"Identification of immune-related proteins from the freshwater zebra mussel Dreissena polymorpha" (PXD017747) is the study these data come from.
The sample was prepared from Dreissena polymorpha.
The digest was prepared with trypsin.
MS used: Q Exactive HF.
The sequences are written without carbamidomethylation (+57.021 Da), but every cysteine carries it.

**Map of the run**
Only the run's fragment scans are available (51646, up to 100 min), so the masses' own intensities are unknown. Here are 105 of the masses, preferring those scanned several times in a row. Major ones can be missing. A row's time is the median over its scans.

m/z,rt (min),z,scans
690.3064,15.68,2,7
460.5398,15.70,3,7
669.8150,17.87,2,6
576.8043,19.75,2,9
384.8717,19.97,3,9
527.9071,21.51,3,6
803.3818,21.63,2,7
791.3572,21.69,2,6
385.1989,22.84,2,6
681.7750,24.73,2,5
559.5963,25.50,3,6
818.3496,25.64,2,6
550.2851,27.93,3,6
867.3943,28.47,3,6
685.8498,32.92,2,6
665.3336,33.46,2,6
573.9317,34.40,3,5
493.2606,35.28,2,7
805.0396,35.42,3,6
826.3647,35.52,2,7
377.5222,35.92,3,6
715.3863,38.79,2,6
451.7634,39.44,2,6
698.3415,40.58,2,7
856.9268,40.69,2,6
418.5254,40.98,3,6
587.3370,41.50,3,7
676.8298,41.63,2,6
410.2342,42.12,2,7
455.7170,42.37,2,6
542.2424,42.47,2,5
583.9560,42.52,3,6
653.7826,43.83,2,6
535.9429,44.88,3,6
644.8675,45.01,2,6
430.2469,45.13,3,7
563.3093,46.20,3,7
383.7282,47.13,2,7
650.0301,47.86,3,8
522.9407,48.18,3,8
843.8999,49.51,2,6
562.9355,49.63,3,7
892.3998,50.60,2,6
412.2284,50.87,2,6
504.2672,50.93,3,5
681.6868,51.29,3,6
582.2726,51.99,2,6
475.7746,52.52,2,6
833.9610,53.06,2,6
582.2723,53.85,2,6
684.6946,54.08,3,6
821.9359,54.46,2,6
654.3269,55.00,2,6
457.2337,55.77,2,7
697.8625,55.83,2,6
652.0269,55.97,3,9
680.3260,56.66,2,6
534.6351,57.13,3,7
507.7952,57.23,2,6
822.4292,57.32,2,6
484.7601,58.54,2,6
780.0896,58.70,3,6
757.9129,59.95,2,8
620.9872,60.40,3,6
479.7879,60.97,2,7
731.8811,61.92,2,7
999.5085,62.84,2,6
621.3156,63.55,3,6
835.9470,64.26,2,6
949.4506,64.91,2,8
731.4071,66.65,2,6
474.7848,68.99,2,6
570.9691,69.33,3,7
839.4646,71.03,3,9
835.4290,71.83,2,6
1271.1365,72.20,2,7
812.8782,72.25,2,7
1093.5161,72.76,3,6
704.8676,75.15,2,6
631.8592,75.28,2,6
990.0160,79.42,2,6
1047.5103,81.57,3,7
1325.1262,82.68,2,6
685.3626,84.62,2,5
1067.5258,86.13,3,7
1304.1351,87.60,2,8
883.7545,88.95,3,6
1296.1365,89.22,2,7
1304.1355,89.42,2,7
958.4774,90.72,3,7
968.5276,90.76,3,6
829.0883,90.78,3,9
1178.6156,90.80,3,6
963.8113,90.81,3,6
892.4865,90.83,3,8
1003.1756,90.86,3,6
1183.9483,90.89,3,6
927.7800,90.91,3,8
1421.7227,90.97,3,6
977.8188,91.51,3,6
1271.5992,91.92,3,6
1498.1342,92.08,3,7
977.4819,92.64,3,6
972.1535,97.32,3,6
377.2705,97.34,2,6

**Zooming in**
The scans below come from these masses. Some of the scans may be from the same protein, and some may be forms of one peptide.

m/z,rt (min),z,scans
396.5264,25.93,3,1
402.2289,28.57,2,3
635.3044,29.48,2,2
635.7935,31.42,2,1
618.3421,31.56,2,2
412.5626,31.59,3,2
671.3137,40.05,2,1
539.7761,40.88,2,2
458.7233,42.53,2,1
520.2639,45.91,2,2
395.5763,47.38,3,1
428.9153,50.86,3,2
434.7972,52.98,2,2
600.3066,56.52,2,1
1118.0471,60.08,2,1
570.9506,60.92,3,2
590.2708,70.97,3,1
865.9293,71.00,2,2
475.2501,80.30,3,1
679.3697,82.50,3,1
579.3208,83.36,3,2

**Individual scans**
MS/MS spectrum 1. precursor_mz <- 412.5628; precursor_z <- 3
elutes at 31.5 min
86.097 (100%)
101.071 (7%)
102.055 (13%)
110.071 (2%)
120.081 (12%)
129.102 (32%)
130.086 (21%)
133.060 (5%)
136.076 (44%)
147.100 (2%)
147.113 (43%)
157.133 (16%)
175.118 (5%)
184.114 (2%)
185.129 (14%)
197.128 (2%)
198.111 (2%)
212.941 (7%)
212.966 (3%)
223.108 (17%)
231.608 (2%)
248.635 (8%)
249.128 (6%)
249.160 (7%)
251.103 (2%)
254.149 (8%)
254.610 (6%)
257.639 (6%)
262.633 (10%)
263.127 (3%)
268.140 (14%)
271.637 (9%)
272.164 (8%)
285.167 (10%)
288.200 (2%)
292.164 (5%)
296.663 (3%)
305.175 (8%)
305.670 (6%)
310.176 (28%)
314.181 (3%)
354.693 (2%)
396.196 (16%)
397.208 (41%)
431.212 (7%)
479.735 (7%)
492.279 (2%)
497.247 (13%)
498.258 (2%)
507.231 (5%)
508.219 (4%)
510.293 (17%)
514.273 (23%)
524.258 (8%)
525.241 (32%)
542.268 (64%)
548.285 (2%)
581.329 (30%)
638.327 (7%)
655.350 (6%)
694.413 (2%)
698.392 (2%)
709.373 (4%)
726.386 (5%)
Peak identities:
147.113 y1 +K
310.176 y2 +Y
397.208 y3 +S
510.293 y4 +L
581.329 y5 +A
694.413 y6 +I
285.167 b2 +QR
542.268 b4 +QE
271.637 b4++
655.350 b5 +I
726.386 b6 +A
129.102 y1-H2O
130.086 y1-NH3
292.164 y2-H2O
492.279 y4-H2O
268.140 b2-NH3
396.196 b3-NH3
198.111 b3-H2O++
524.258 b4-H2O
525.241 b4-NH3
262.633 b4-H2O++
263.127 b4-NH3++
638.327 b5-NH3
354.693 b6-H2O++
101.071 a1
514.273 a4
698.392 a6
157.133 internal IA-CO
185.129 internal IA
223.108 internal SY-CO
251.103 internal SY
86.097 imm(L/I)
102.055 imm(E)
136.076 imm(Y)
Best candidate: QRQEIALSYK
Confidence: firm, 99%
Lower-ranked matches: none close

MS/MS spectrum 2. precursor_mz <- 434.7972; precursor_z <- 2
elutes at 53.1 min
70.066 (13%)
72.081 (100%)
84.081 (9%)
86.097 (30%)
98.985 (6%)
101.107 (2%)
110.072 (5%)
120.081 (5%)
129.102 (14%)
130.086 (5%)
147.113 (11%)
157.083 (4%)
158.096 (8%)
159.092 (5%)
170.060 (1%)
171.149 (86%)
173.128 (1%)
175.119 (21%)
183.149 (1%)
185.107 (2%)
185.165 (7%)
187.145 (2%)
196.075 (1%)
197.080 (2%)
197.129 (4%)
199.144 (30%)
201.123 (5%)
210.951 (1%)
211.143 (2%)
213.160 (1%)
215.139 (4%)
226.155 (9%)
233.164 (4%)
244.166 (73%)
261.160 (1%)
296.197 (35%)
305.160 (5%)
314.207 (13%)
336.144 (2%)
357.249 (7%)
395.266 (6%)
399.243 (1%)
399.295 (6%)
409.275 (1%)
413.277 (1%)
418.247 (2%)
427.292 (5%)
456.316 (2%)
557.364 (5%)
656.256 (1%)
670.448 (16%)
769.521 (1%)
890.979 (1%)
Peak identities:
147.113 y1 +K
244.166 y2 +P
357.249 y3 +I
456.316 y4 +V
557.364 y5 +T
670.448 y6 +L
769.521 y7 +V
199.144 b2 +VV
413.277 b4 +LT
129.102 y1-H2O
130.086 y1-NH3
226.155 y2-H2O
395.266 b4-H2O
171.149 a2
173.128 internal TV-CO
183.149 internal IP-CO
185.165 internal VL-CO
187.145 internal LT-CO
197.129 internal LT-H2O
201.123 internal TV
211.143 internal IP
213.160 internal VL
215.139 internal LT
296.197 internal VLT-H2O
314.207 internal VLT
427.292 internal LTVI
70.066 imm(P)
72.081 imm(V)
84.081 imm(K-NH3)
86.097 imm(L/I)
101.107 imm(K)
Best candidate: VVLTVIPK
Confidence: firm, 99%
Lower-ranked matches: none close

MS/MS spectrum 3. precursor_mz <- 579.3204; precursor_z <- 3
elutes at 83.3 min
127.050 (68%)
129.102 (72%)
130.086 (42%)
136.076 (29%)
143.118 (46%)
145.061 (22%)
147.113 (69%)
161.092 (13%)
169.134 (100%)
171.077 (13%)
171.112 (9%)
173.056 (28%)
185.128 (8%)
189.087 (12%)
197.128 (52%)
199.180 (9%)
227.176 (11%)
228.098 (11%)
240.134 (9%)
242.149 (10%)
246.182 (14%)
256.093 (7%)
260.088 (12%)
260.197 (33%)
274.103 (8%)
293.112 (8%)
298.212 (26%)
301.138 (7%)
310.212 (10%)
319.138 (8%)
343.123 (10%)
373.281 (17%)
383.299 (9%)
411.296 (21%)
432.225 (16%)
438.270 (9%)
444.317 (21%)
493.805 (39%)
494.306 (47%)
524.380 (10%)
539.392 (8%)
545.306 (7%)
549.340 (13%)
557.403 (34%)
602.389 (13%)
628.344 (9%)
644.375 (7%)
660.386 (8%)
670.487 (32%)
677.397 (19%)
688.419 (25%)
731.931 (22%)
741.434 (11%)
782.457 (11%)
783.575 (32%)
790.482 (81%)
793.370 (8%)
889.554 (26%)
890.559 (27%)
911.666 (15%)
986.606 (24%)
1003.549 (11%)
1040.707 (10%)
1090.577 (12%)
Peak identities:
147.113 y1 +K
260.197 y2 +I
373.281 y3 +L
444.317 y4 +A
557.403 y5 +L
670.487 y6 +L
783.575 y7 +L
911.666 y8 +K
1040.707 y9 +E
602.389 y10++ +Y
688.419 y12++ +GD
731.931 y13++ +S
782.457 y14++ +T
173.056 b2 +GD
274.103 b3 +T
129.102 y1-H2O
130.086 y1-NH3
256.093 b3-H2O
343.123 b4-H2O
145.061 a2
260.088 internal SGD
298.212 internal LLA
411.296 internal LLLA
136.076 imm(Y)
Best candidate: GDTSGDYEKLLLALIK
Confidence: firm, 99%
Lower-ranked matches: none close

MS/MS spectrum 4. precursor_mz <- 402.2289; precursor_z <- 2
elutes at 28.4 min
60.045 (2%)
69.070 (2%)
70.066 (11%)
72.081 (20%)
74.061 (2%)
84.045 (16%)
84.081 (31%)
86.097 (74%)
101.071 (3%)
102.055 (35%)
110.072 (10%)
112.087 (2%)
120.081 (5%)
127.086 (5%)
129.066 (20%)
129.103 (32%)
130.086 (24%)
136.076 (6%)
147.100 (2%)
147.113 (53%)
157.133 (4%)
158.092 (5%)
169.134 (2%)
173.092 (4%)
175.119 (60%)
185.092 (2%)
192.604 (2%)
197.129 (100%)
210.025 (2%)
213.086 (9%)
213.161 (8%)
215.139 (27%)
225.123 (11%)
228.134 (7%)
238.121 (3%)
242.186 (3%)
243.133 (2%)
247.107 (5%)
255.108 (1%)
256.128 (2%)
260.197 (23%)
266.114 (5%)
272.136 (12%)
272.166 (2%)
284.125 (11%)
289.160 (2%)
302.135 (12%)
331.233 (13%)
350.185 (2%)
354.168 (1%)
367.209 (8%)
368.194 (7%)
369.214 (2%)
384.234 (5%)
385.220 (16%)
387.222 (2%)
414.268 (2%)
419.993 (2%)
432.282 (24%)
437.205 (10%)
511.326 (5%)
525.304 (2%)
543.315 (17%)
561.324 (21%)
Peak identities:
147.113 y1 +K
260.197 y2 +I
331.233 y3 +A
432.282 y4 +T
561.324 y5 +E
243.133 b2 +EI
129.103 y1-H2O
130.086 y1-NH3
242.186 y2-H2O
414.268 y4-H2O
543.315 y5-H2O
225.123 b2-H2O
354.168 b3-H2O
102.055 a1
215.139 a2
284.125 internal ETA-H2O
302.135 internal ETA
74.061 imm(T)
84.045 imm(E-H2O)
84.081 imm(K-NH3)
86.097 imm(L/I)
Best candidate: EIETAIK
Confidence: good, 85%
Lower-ranked matches: none close

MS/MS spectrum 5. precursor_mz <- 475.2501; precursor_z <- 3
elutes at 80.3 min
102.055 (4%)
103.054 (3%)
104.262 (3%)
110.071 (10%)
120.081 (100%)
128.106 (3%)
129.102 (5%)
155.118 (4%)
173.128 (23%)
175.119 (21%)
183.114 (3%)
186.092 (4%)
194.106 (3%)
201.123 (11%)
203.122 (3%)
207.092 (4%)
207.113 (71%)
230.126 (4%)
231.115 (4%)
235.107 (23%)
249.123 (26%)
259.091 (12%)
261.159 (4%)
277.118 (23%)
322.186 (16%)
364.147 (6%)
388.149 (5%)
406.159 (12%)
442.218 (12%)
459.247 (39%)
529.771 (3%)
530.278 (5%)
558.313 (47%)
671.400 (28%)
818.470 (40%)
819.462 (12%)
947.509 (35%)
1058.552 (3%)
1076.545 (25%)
Peak identities:
175.119 y1 +R
322.186 y2 +F
459.247 y3 +H
230.126 y3++
558.313 y4 +V
671.400 y5 +L
818.470 y6 +F
947.509 y7 +E
1076.545 y8 +E
201.123 b2 +IS
442.218 y3-NH3
1058.552 y8-H2O
529.771 y8-H2O++
183.114 b2-H2O
173.128 a2
207.113 internal SF-CO
235.107 internal SF
249.123 internal FE-CO
259.091 internal EE
261.159 internal FL
277.118 internal FE
364.147 internal SFE
388.149 internal FEE-H2O
406.159 internal FEE
102.055 imm(E)
110.071 imm(H)
120.081 imm(F)
Best candidate: ISFEEFLVHFR
Confidence: firm, 99%
Lower-ranked matches: none close

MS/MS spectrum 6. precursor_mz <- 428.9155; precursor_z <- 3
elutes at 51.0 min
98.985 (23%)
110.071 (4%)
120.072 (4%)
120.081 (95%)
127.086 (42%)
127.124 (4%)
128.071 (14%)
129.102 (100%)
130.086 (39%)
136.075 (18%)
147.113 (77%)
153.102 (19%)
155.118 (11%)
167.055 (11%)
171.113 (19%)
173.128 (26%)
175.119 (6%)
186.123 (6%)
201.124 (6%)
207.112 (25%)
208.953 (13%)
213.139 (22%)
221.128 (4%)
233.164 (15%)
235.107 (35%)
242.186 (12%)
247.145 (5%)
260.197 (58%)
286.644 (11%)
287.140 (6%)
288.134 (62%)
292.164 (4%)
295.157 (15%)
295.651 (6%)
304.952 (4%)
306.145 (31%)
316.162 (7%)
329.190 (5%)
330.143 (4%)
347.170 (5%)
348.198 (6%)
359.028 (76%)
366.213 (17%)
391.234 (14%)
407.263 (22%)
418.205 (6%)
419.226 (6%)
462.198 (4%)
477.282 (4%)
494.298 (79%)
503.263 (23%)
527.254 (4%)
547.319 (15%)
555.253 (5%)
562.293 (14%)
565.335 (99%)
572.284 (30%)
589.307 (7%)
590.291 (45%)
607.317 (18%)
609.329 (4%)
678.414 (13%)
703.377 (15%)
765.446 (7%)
Peak identities:
147.113 y1 +K
260.197 y2 +I
407.263 y3 +F
494.298 y4 +S
565.335 y5 +A
678.414 y6 +L
765.446 y7 +S
292.164 b2 +KY
607.317 b5 +GK(carb)S
129.102 y1-H2O
130.086 y1-NH3
242.186 y2-H2O
547.319 y5-H2O
503.263 b4-NH3
589.307 b5-H2O
590.291 b5-NH3
295.157 b5-H2O++
295.651 b5-NH3++
703.377 b6-NH3
173.128 internal SL-CO
201.124 internal SL
207.112 internal SF-CO
235.107 internal SF
288.134 internal ASF-H2O
306.145 internal ASF
316.162 internal GK(carb)S
419.226 internal LASF
120.081 imm(F)
136.075 imm(Y)
Best candidate: KYGK(carb)SLASFIK
Confidence: fair, 80%
Lower-ranked matches: K(carb)YGKSLASFIK [speculative, 10%]
Localization is not certain.

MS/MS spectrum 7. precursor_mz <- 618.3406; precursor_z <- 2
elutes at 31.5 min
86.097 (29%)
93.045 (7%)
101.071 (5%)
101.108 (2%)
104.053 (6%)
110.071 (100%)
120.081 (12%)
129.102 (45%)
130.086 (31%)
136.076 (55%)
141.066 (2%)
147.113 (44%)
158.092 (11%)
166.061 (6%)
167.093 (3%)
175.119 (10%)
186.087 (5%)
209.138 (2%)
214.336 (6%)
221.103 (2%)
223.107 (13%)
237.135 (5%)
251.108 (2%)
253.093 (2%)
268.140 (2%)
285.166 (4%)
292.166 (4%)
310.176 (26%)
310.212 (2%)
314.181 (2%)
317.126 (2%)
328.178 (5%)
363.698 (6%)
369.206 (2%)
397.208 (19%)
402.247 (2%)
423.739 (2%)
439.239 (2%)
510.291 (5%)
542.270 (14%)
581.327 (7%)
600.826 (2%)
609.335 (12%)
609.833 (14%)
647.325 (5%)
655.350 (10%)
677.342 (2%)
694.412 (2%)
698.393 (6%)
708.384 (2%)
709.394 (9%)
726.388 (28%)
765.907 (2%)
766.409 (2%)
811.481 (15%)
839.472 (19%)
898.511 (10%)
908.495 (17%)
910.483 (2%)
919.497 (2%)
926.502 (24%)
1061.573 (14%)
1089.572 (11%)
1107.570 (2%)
Same neutral mass as scan 1, at another charge and at about the same time. Shared peaks include that scan's b5, b6, y1, y2, y3, y4, y5 and y6.
Peak identities:
147.113 y1 +K
310.176 y2 +Y
397.208 y3 +S
510.291 y4 +L
581.327 y5 +A
694.412 y6 +I
285.166 b2 +QR
542.270 b4 +QE
655.350 b5 +I
328.178 b5++
726.388 b6 +A
363.698 b6++
839.472 b7 +L
926.502 b8 +S
1089.572 b9 +Y
129.102 y1-H2O
130.086 y1-NH3
292.166 y2-H2O
268.140 b2-NH3
708.384 b6-H2O
908.495 b8-H2O
101.071 a1
698.393 a6
811.481 a7
898.511 a8
1061.573 a9
609.335 precursor-H2O++
86.097 imm(L/I)
101.108 imm(K)
136.076 imm(Y)
609.833 precursor-H2O++ isotope
Best candidate: QRQEIALSYK
Confidence: firm, 99%
Lower-ranked matches: none close

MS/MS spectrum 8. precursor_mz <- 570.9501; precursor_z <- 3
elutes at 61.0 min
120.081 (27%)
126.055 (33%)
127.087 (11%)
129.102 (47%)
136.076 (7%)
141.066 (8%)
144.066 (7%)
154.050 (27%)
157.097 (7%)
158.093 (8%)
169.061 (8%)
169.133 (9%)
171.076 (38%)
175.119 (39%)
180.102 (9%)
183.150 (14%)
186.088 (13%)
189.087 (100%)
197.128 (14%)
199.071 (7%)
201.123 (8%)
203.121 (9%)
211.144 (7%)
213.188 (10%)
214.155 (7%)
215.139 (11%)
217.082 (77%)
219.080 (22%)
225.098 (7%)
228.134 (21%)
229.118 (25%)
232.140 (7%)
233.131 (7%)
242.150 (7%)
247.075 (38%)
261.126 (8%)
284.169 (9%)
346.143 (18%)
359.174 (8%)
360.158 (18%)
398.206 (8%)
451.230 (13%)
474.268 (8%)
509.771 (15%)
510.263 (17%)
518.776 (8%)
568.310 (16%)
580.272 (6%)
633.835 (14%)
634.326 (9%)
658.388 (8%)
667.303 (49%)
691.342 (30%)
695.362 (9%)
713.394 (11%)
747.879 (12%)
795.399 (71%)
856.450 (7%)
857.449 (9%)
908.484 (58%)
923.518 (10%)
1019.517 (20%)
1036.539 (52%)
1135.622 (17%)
Peak identities:
175.119 y1 +R
451.230 y3 +FE
580.272 y4 +E
667.303 y5 +S
795.399 y6 +K
398.206 y6++
908.484 y7 +I
1036.539 y8 +Q
518.776 y8++
1135.622 y9 +V
568.310 y9++
633.835 y10++ +M
691.342 y11++ +D
747.879 y12++ +I
217.082 b2 +SE
158.093 y1-NH3
1019.517 y8-NH3
509.771 y8-H2O++
510.263 y8-NH3++
199.071 b2-H2O
189.087 a2
201.123 internal ID-CO
214.155 internal QI-CO
219.080 internal DM-CO
228.134 internal VQ
229.118 internal ID
242.150 internal QI
247.075 internal DM
346.143 internal DMV
359.174 internal MVQ
360.158 internal IDM
120.081 imm(F)
Best candidate: SEIDMVQIKSEFER
Confidence: firm, 99%
Lower-ranked matches: none close

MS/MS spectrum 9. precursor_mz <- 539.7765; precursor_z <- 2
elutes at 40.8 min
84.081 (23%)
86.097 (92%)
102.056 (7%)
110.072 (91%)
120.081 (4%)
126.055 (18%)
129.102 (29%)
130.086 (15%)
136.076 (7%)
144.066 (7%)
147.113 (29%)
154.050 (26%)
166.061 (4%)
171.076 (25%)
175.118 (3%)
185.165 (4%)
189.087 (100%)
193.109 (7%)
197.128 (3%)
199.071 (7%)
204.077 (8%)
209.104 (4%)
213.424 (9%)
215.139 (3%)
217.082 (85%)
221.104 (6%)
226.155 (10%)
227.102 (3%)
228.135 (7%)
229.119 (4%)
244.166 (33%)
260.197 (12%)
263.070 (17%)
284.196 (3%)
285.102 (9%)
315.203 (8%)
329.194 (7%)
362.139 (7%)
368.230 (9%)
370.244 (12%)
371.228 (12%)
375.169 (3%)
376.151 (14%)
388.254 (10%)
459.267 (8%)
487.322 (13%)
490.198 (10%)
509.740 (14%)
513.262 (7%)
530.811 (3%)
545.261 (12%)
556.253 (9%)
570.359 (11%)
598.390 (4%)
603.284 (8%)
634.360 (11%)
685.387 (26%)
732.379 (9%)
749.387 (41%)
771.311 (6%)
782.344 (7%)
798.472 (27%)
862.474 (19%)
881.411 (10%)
Peak identities:
147.113 y1 +K
260.197 y2 +I
388.254 y3 +Q
487.322 y4 +V
244.166 y4++
634.360 y5 +M(ox)
749.387 y6 +D
862.474 y7 +I
217.082 b2 +SE
129.102 y1-H2O
130.086 y1-NH3
370.244 y3-H2O
371.228 y3-NH3
570.359 y5-CH4SO
685.387 y6-CH4SO
798.472 y7-CH4SO
199.071 b2-H2O
189.087 a2
228.135 internal VQ
229.119 internal ID
263.070 internal DM(ox)
362.139 internal DM(ox)V
375.169 internal M(ox)VQ
376.151 internal IDM(ox)
490.198 internal DM(ox)VQ
84.081 imm(K-NH3)
86.097 imm(L/I)
102.056 imm(E)
Best candidate: SEIDM(ox)VQIK
Confidence: firm, 99%
Lower-ranked matches: none close

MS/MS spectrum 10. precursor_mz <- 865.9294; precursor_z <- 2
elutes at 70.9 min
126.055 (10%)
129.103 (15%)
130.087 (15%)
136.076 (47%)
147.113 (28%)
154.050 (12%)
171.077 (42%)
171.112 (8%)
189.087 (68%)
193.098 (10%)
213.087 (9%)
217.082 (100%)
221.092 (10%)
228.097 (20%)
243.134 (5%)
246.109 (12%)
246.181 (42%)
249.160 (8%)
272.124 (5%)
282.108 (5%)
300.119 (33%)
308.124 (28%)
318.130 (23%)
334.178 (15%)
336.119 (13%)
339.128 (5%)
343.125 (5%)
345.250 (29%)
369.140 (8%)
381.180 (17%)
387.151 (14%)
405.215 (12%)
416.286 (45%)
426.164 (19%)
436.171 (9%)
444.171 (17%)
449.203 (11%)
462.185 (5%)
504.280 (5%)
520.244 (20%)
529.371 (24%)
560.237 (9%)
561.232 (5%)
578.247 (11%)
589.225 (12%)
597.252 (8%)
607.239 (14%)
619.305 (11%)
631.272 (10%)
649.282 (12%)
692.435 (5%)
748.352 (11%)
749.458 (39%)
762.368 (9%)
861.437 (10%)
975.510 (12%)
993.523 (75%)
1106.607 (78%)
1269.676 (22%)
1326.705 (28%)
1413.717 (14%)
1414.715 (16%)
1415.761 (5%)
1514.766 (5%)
Peak identities:
147.113 y1 +K
246.181 y2 +V
345.250 y3 +V
416.286 y4 +A
529.371 y5 +L
692.435 y6 +Y
749.458 y7 +G
993.523 y9 +ED
1106.607 y10 +L
1269.676 y11 +Y
1326.705 y12 +G
1413.717 y13 +S
1514.766 y14 +T
217.082 b2 +SE
318.130 b3 +T
462.185 b5 +SG
129.103 y1-H2O
130.087 y1-NH3
975.510 y9-H2O
300.119 b3-H2O
387.151 b4-H2O
444.171 b5-H2O
607.239 b6-H2O
189.087 a2
171.112 internal AV
193.098 internal GY-CO
221.092 internal GY
228.097 internal TSG-H2O
243.134 internal LE
246.109 internal TSG
308.124 internal SGY
334.178 internal GYL
336.119 internal DGY
405.215 internal GYLA
449.203 internal DGYL
136.076 imm(Y)
1414.715 y13 isotope
Best candidate: SETSGYLEDGYLAVVK
Confidence: firm, 99%
Lower-ranked matches: none close

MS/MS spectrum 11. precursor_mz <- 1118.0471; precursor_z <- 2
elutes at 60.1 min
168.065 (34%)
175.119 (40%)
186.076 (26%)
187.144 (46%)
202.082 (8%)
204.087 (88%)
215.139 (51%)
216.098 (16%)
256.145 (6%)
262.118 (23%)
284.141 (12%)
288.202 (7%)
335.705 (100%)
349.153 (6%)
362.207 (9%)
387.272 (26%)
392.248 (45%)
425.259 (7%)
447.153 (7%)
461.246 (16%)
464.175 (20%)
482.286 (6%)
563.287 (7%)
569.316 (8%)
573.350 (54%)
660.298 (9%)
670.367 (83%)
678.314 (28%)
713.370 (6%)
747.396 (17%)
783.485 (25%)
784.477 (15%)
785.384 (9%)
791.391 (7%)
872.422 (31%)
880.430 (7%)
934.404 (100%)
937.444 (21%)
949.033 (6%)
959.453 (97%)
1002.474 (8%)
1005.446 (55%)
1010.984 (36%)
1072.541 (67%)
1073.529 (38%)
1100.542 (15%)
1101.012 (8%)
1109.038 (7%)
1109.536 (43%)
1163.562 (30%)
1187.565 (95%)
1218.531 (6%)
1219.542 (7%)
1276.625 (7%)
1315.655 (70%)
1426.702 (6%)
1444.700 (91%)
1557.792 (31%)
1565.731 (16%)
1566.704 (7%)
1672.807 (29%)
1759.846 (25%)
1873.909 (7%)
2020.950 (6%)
Peak identities:
175.119 y1 +R
288.202 y2 +L
425.259 y3 +H
482.286 y4 +G
569.316 y5 +S
670.367 y6 +T
785.384 y7 +D
872.422 y8 +S
959.453 y9 +S
1072.541 y10 +I
1187.565 y11 +D
1315.655 y12 +K
1444.700 y13 +E
1557.792 y14 +I
1672.807 y15 +D
1759.846 y16 +S
880.430 y16++
1873.909 y17 +N
937.444 y17++
2020.950 y18 +F
1010.984 y18++
215.139 b2 +TL
362.207 b3 +F
563.287 b5 +NS
678.314 b6 +D
791.391 b7 +I
1163.562 b10 +EKD
1276.625 b11 +I
1565.731 b14 +SSD
1426.702 y13-H2O
1002.474 y18-NH3++
660.298 b6-H2O
187.144 a2
1109.038 precursor-H2O++
1109.536 precursor-NH3++
202.082 internal NS
262.118 internal FN
349.153 internal FNS
464.175 internal FNSD
Best candidate: TLFNSDIEKDISSDTSGHLR
Confidence: firm, 99%
Lower-ranked matches: none close

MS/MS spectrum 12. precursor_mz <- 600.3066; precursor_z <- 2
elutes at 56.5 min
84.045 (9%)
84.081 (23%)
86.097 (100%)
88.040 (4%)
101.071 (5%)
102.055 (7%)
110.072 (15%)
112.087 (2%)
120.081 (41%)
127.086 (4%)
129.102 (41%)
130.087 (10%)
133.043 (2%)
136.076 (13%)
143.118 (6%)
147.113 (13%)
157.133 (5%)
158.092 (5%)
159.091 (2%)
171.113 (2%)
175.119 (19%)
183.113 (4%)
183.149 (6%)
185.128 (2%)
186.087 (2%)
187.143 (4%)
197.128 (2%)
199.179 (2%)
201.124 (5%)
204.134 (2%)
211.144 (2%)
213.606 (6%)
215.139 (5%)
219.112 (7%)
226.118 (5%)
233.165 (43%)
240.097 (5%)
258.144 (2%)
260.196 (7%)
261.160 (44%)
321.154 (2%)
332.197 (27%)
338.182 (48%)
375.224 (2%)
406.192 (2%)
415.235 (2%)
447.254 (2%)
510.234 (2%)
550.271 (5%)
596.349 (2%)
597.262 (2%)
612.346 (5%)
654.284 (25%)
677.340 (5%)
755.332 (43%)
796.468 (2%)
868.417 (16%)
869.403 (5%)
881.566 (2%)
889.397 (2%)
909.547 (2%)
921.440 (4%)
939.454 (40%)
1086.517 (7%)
Peak identities:
175.119 y1 +R
338.182 y2 +Y
510.234 y4 +GD
597.262 y5 +S
654.284 y6 +G
755.332 y7 +T
868.417 y8 +L
939.454 y9 +A
1086.517 y10 +F
261.160 b2 +IF
332.197 b3 +A
158.092 y1-NH3
321.154 y2-NH3
921.440 y9-H2O
233.165 a2
157.133 internal AL-CO
185.128 internal AL
187.143 internal LT-CO
197.128 internal LT-H2O
215.139 internal LT
219.112 internal FA
86.097 imm(L/I)
88.040 imm(D)
112.087 imm(R-NH3)
120.081 imm(F)
136.076 imm(Y)
Best candidate: IFALTGSGDYR
Confidence: firm, 99%
Lower-ranked matches: none close

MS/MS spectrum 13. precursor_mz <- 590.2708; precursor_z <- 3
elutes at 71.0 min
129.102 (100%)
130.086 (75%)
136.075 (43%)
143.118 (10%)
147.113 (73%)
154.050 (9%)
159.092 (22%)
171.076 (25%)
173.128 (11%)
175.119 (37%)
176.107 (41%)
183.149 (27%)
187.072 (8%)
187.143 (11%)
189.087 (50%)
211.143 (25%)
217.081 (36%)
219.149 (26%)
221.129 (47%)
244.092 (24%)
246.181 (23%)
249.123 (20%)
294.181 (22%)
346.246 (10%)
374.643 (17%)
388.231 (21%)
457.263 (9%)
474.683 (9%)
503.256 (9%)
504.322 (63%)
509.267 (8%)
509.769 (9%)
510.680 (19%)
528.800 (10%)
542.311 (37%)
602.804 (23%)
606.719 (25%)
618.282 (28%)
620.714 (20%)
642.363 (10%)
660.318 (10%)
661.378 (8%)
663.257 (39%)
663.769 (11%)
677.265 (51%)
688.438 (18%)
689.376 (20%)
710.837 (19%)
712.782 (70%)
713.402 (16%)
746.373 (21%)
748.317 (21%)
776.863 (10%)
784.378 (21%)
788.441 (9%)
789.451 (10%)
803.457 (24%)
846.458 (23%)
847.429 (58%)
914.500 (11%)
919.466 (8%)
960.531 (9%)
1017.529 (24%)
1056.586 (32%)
Peak identities:
147.113 y1 +K
246.181 y2 +V
173.128 y3++ +V
776.863 y14++
217.081 b2 +SE
129.102 y1-H2O
130.086 y1-NH3
189.087 a2
136.075 imm(Y)
Best candidate: SETSGYLEDGYLAVVK and a calcium ion in place of two protons (+37.947 Da), position not fixed by the fragments
Confidence: tentative, 40%
Lower-ranked matches: none close

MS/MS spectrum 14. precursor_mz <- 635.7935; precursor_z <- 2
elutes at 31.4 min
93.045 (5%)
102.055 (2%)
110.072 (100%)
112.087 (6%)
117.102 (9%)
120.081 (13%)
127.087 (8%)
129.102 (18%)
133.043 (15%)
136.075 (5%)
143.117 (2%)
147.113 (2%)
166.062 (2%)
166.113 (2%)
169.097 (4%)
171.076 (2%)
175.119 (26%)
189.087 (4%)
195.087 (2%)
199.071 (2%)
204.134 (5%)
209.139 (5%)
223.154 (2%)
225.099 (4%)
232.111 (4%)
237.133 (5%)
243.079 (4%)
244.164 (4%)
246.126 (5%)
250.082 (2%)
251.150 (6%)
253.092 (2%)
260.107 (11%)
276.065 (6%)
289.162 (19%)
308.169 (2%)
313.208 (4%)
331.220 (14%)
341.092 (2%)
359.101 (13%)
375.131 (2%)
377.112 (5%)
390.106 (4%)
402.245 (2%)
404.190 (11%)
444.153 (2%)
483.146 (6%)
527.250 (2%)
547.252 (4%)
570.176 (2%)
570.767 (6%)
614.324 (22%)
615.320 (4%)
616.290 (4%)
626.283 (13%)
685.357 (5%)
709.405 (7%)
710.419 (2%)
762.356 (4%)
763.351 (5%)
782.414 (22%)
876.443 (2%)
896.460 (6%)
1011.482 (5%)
Peak identities:
175.119 y1 +R
289.162 y3 +GG
404.190 y4 +N(deam)
614.324 y6 +PL
685.357 y7 +A
782.414 y8 +P
896.460 y9 +N
1011.482 y10 +D
260.107 b2 +VC
375.131 b3 +D
232.111 a2
390.106 internal CDN
112.087 imm(R-NH3)
133.043 imm(C(cam))
Best candidate: VCDNPAPLN(deam)GGR
Confidence: firm, 99%
Lower-ranked matches: none close

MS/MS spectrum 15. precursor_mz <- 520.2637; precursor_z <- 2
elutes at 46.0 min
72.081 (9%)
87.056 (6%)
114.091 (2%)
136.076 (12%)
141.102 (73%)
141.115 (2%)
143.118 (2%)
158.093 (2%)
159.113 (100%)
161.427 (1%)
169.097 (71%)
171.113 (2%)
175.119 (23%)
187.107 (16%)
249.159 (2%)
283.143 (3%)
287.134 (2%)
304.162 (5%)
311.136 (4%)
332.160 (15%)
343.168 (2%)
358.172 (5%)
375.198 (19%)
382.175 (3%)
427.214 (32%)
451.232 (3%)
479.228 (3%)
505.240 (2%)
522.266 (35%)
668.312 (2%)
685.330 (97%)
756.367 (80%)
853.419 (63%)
Peak identities:
175.119 y1 +R
304.162 y2 +E
375.198 y3 +A
522.266 y4 +F
685.330 y5 +Y
343.168 y5++
756.367 y6 +A
853.419 y7 +P
427.214 y7++
187.107 b2 +SV
158.093 y1-NH3
287.134 y2-NH3
358.172 y3-NH3
505.240 y4-NH3
169.097 b2-H2O
159.113 a2
283.143 internal YF-CO
311.136 internal YF
332.160 internal PAY
382.175 internal AYF
479.228 internal PAYF
72.081 imm(V)
136.076 imm(Y)
Best candidate: SVPAYFAER
Confidence: firm, 99%
Lower-ranked matches: none close

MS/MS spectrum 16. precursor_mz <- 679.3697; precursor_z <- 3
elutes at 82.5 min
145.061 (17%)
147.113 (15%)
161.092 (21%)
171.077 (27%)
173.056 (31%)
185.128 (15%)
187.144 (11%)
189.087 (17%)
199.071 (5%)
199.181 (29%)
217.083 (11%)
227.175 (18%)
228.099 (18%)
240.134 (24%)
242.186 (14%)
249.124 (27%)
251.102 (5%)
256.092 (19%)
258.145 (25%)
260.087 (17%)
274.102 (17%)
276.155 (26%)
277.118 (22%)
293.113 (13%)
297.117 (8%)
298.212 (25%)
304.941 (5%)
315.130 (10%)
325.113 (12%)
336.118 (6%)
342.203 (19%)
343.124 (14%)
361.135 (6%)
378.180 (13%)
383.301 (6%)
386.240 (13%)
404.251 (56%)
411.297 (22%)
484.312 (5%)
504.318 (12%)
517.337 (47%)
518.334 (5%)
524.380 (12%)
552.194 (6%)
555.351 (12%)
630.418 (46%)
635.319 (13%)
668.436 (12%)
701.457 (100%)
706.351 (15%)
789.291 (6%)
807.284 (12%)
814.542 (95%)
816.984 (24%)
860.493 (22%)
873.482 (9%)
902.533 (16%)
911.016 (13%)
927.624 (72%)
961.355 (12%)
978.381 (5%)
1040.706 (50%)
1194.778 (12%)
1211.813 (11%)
Relative to scan 3, this peptide measures about 300.15 Da heavier. Recurring here: scan 3's b2, b3 and y1. Shifted by that mass: scan 3's y8 to 1211.813 (y10 here).
Peak identities:
147.113 y1 +K
276.155 y2 +E
404.251 y3 +K
517.337 y4 +I
630.418 y5 +L
701.457 y6 +A
814.542 y7 +L
927.624 y8 +L
1040.706 y9 +L
1211.813 y10 +K(carb)
173.056 b2 +GD
274.102 b3 +T
361.135 b4 +S
258.145 y2-H2O
386.240 y3-H2O
1194.778 y10-NH3
873.482 y15-NH3++
256.092 b3-H2O
343.124 b4-H2O
807.284 b8-H2O
978.381 b9-H2O
145.061 a2
161.092 internal TS-CO
171.077 internal TS-H2O
185.128 internal LA
189.087 internal TS
199.071 internal DT-H2O
199.181 internal LL-CO
217.083 internal DT
227.175 internal LL
242.186 internal IK
260.087 internal SGD
293.113 internal YE
298.212 internal LLA
336.118 internal GDY
411.297 internal LLLA
484.312 internal LIKE
Best candidate: GDTSGDYEK(carb)LLLALIKEK
Confidence: good, 90%
Lower-ranked matches: none close

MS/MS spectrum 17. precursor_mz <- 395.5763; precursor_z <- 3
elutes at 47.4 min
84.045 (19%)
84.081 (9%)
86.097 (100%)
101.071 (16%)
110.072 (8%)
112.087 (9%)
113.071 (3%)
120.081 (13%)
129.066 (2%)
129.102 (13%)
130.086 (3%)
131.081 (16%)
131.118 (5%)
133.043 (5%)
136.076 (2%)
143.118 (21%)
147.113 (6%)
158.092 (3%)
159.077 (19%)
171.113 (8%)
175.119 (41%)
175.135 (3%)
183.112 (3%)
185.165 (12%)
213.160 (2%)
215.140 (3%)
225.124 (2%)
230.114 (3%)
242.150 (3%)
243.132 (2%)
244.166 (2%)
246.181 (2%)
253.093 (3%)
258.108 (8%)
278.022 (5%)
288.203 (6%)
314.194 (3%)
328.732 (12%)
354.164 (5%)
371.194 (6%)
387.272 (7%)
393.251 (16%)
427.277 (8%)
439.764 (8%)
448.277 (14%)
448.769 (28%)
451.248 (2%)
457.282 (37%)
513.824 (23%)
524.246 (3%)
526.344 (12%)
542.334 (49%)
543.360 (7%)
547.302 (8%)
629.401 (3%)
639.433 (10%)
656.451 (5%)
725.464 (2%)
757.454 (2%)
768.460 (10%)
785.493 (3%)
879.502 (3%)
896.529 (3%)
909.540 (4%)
Peak identities:
175.119 y1 +R
656.451 y5
328.732 y5++
785.493 y6 +E
393.251 y6++
457.282 y7++ +Q
513.824 y8++ +L
542.334 y9++ +G
159.077 b2 +TG
158.092 y1-NH3
314.194 y2-NH3
427.277 y3-NH3
526.344 y4-NH3
639.433 y5-NH3
896.529 y7-NH3
448.277 y7-H2O++
448.769 y7-NH3++
131.081 a2
244.166 a3
143.118 internal GL-CO
171.113 internal GL
185.165 internal IV-CO
213.160 internal IV
215.140 internal EI-CO
225.124 internal EI-H2O
230.114 internal QE-CO
242.150 internal LQ
243.132 internal EI
258.108 internal QE
371.194 internal LQE
84.045 imm(E-H2O)
86.097 imm(L/I)
101.071 imm(Q)
112.087 imm(R-NH3)
Best candidate: TGLQEIVLRR
Confidence: firm, 99%
Lower-ranked matches: none close

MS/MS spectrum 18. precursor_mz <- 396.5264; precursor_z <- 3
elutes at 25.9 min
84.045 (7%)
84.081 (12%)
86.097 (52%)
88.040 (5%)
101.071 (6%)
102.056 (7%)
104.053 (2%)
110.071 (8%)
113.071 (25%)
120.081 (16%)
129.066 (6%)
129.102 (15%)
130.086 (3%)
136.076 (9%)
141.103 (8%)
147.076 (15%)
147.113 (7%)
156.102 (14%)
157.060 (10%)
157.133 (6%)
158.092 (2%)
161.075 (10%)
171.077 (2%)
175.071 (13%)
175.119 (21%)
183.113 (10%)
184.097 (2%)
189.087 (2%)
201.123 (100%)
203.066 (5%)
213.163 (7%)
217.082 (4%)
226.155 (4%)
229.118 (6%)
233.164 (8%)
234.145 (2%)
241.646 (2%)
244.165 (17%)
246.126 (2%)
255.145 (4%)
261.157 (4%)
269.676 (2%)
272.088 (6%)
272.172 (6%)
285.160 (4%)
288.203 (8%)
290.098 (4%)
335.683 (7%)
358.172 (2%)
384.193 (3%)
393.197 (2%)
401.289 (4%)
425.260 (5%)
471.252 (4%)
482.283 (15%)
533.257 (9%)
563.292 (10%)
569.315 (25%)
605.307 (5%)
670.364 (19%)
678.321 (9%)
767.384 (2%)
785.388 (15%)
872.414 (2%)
Relative to scan 11, the neutral mass is about 1047.52 Da lighter. Shared peaks include scan 11's y1, y2, y3, y4, y5, y6, y7 and y8.
Peak identities:
175.119 y1 +R
288.203 y2 +L
425.260 y3 +H
482.283 y4 +G
241.646 y4++
569.315 y5 +S
285.160 y5++
670.364 y6 +T
335.683 y6++
785.388 y7 +D
393.197 y7++
872.414 y8 +S
229.118 b2 +DI
158.092 y1-NH3
767.384 y7-H2O
384.193 y7-H2O++
88.040 a1
201.123 a2
147.076 internal SS-CO
157.060 internal SS-H2O
171.077 internal TS-H2O
175.071 internal SS
189.087 internal TS
203.066 internal SD
217.082 internal DT
272.088 internal SSD-H2O
290.098 internal SSD
86.097 imm(L/I)
110.071 imm(H)
Best candidate: DISSDTSGHLR
Confidence: firm, 99%
Lower-ranked matches: none close

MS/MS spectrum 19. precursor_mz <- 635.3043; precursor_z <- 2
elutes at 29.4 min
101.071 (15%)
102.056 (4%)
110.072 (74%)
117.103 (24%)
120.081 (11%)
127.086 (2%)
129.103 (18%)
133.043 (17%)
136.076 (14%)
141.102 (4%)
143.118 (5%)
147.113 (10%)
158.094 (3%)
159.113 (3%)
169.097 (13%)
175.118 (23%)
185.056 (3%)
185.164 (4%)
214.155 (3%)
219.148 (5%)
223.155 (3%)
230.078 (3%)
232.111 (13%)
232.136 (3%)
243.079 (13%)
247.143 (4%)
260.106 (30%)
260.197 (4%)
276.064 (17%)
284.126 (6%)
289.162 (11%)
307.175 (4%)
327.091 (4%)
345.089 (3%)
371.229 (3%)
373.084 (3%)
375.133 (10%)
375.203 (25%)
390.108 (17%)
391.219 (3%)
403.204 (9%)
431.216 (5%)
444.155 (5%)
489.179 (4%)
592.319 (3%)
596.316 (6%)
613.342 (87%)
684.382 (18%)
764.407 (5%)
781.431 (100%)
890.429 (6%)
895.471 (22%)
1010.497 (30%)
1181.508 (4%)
Compared with scan 14, this peptide measures about 0.98 Da lighter. Recurring here: that scan's b2, b3, y1 and y3. Shifted by that mass: scan 14's y4 to 403.204, y6 to 613.342, y7 to 684.382, y8 to 781.431, y9 to 895.471.
Peak identities:
175.118 y1 +R
232.136 y2 +G
289.162 y3 +G
403.204 y4 +N
613.342 y6 +PL
307.175 y6++
684.382 y7 +A
781.431 y8 +P
391.219 y8++
895.471 y9 +N
1010.497 y10 +D
260.106 b2 +VC
375.133 b3 +D
489.179 b4 +N
158.094 y1-NH3
596.316 y6-NH3
764.407 y8-NH3
232.111 a2
141.102 internal PA-CO
169.097 internal PA
230.078 internal DN
276.064 internal CD
390.108 internal CDN
133.043 imm(C(cam))
Best candidate: VCDNPAPLNGGR
Confidence: firm, 99%
Lower-ranked matches: none close

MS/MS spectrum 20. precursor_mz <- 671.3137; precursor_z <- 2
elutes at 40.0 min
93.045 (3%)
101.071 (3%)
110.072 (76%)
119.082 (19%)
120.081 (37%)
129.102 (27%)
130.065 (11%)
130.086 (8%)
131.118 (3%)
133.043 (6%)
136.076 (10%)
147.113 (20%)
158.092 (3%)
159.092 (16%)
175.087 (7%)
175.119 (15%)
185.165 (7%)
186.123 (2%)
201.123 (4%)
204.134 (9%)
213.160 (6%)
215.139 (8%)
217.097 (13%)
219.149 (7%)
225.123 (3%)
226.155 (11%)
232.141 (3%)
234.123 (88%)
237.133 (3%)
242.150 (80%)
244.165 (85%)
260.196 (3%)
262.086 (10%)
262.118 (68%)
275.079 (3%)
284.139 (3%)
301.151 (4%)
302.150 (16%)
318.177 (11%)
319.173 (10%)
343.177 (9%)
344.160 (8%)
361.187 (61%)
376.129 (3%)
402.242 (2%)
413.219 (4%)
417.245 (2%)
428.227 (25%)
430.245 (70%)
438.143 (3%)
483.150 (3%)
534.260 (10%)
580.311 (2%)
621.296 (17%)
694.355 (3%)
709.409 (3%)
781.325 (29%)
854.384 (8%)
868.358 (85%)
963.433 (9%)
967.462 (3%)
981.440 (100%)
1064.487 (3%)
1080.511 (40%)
Peak identities:
175.119 y1 +R
232.141 y2 +G
319.173 y3 +S
534.260 y5 +SQ
621.296 y6 +S
781.325 y7 +C
868.358 y8 +S
981.440 y9 +L
1080.511 y10 +V
262.118 b2 +NF
361.187 b3 +V
158.092 y1-NH3
302.150 y3-NH3
963.433 y9-H2O
343.177 b3-H2O
344.160 b3-NH3
234.123 a2
185.165 internal VL-CO
201.123 internal LS
213.160 internal VL
101.071 imm(Q)
120.081 imm(F)
133.043 imm(C(cam))
Best candidate: NFVLSCSSQSGR
Confidence: firm, 99%
Lower-ranked matches: none close

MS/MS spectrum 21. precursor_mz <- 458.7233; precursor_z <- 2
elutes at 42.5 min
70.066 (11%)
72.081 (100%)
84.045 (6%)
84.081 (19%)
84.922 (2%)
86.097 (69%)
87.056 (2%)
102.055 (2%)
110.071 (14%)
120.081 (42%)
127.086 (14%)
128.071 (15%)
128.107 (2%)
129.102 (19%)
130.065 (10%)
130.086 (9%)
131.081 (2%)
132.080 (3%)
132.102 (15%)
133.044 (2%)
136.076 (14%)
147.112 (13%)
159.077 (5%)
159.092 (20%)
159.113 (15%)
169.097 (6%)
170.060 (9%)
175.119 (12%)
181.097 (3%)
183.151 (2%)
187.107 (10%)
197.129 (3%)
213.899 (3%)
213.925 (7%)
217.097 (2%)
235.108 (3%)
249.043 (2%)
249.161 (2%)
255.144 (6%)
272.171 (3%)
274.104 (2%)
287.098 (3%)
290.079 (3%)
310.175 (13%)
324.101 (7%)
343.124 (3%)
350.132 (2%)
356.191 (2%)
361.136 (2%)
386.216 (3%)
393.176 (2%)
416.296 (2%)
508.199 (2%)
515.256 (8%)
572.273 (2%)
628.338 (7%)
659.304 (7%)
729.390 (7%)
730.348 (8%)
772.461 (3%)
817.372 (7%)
Peak identities:
147.112 y1 +K
310.175 y2 +Y
572.273 y4 +DF
659.304 y5 +S
730.348 y6 +A
817.372 y7 +S
187.107 b2 +VS
129.102 y1-H2O
130.086 y1-NH3
169.097 b2-H2O
159.113 a2
131.081 internal SA-CO
159.077 internal SA
274.104 internal ASD
350.132 internal SDF
361.136 internal SASD
72.081 imm(V)
84.081 imm(K-NH3)
120.081 imm(F)
136.076 imm(Y)
Best candidate: VSASDFYK
Confidence: firm, 99%
Lower-ranked matches: none close

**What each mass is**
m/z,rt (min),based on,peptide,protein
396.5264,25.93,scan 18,DISSDTSGHLR,Annexin (A0A9D4R6A9)
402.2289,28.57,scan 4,EIETAIK,Annexin (A0A9D4R6A9)
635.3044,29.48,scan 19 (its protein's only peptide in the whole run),VCDNPAPLNGGR,Fibrinogen C-terminal domain-containing protein (A0A9D4E0Y3) (rests on one peptide)
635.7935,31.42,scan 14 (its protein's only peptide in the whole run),VCDNPAPLN(deam)GGR,Fibrinogen C-terminal domain-containing protein (A0A9D4E0Y3) (rests on one peptide)
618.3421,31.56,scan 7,QRQEIALSYK,Annexin (A0A9D4R6A9)
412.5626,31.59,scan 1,QRQEIALSYK,Annexin (A0A9D4R6A9)
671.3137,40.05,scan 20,NFVLSCSSQSGR,Calsyntenin C-terminal domain-containing protein (A0A9D4DAD5)
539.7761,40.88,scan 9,SEIDM(ox)VQIK,Annexin (A0A9D4R6A9)
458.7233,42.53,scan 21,VSASDFYK,Fibrinogen C-terminal domain-containing protein (A0A9D4JSN0)
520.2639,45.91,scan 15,SVPAYFAER,Annexin (A0A9D4R6A9)
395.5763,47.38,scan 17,TGLQEIVLRR,EF-hand domain-containing protein (A0A9D3YXX2)
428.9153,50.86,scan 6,KYGK(carb)SLASFIK (site uncertain),Annexin (A0A9D4R6A9)
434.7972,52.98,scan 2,VVLTVIPK,S-adenosylmethionine synthase (A0A9D4RC16)
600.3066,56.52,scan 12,IFALTGSGDYR,Fibrinogen C-terminal domain-containing protein (A0A9D4JSN0)
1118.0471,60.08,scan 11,TLFNSDIEKDISSDTSGHLR,Annexin (A0A9D4R6A9)
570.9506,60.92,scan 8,SEIDMVQIKSEFER,Annexin (A0A9D4R6A9)
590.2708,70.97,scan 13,"SETSGYLEDGYLAVVK, carrying a calcium ion in place of two protons (+37.947 Da) at an undetermined site (only a guess)","Annexin (A0A9D4R6A9), if the peptide is right"
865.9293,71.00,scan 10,SETSGYLEDGYLAVVK,Annexin (A0A9D4R6A9)
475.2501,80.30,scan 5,ISFEEFLVHFR,EF-hand domain-containing protein (A0A9D3YXX2)
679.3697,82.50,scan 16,GDTSGDYEK(carb)LLLALIKEK,Annexin (A0A9D4R6A9)
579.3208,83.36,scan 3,GDTSGDYEKLLLALIK,Annexin (A0A9D4R6A9)

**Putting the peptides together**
- Scans 1, 3, 4, 6, 7, 8, 9, 10, 11, 15, 16 and 18: 11 peptides of Annexin (DPMN_098065, A0A9D4R6A9). These scans cover residues 58-67, 140-159, 229-251, 255-263 and 286-328 of its 328 residues. Scan 13 may belong here too.
- Scans 5 and 17: 2 peptides of EF-hand domain-containing protein (DPMN_067769, A0A9D3YXX2). These scans cover residues 86-95 and 146-156 of its 231 residues.
- Scans 12 and 21: 2 peptides of Fibrinogen C-terminal domain-containing protein (DPMN_120384, A0A9D4JSN0). These scans cover residues 488-495 and 517-527 of its 649 residues.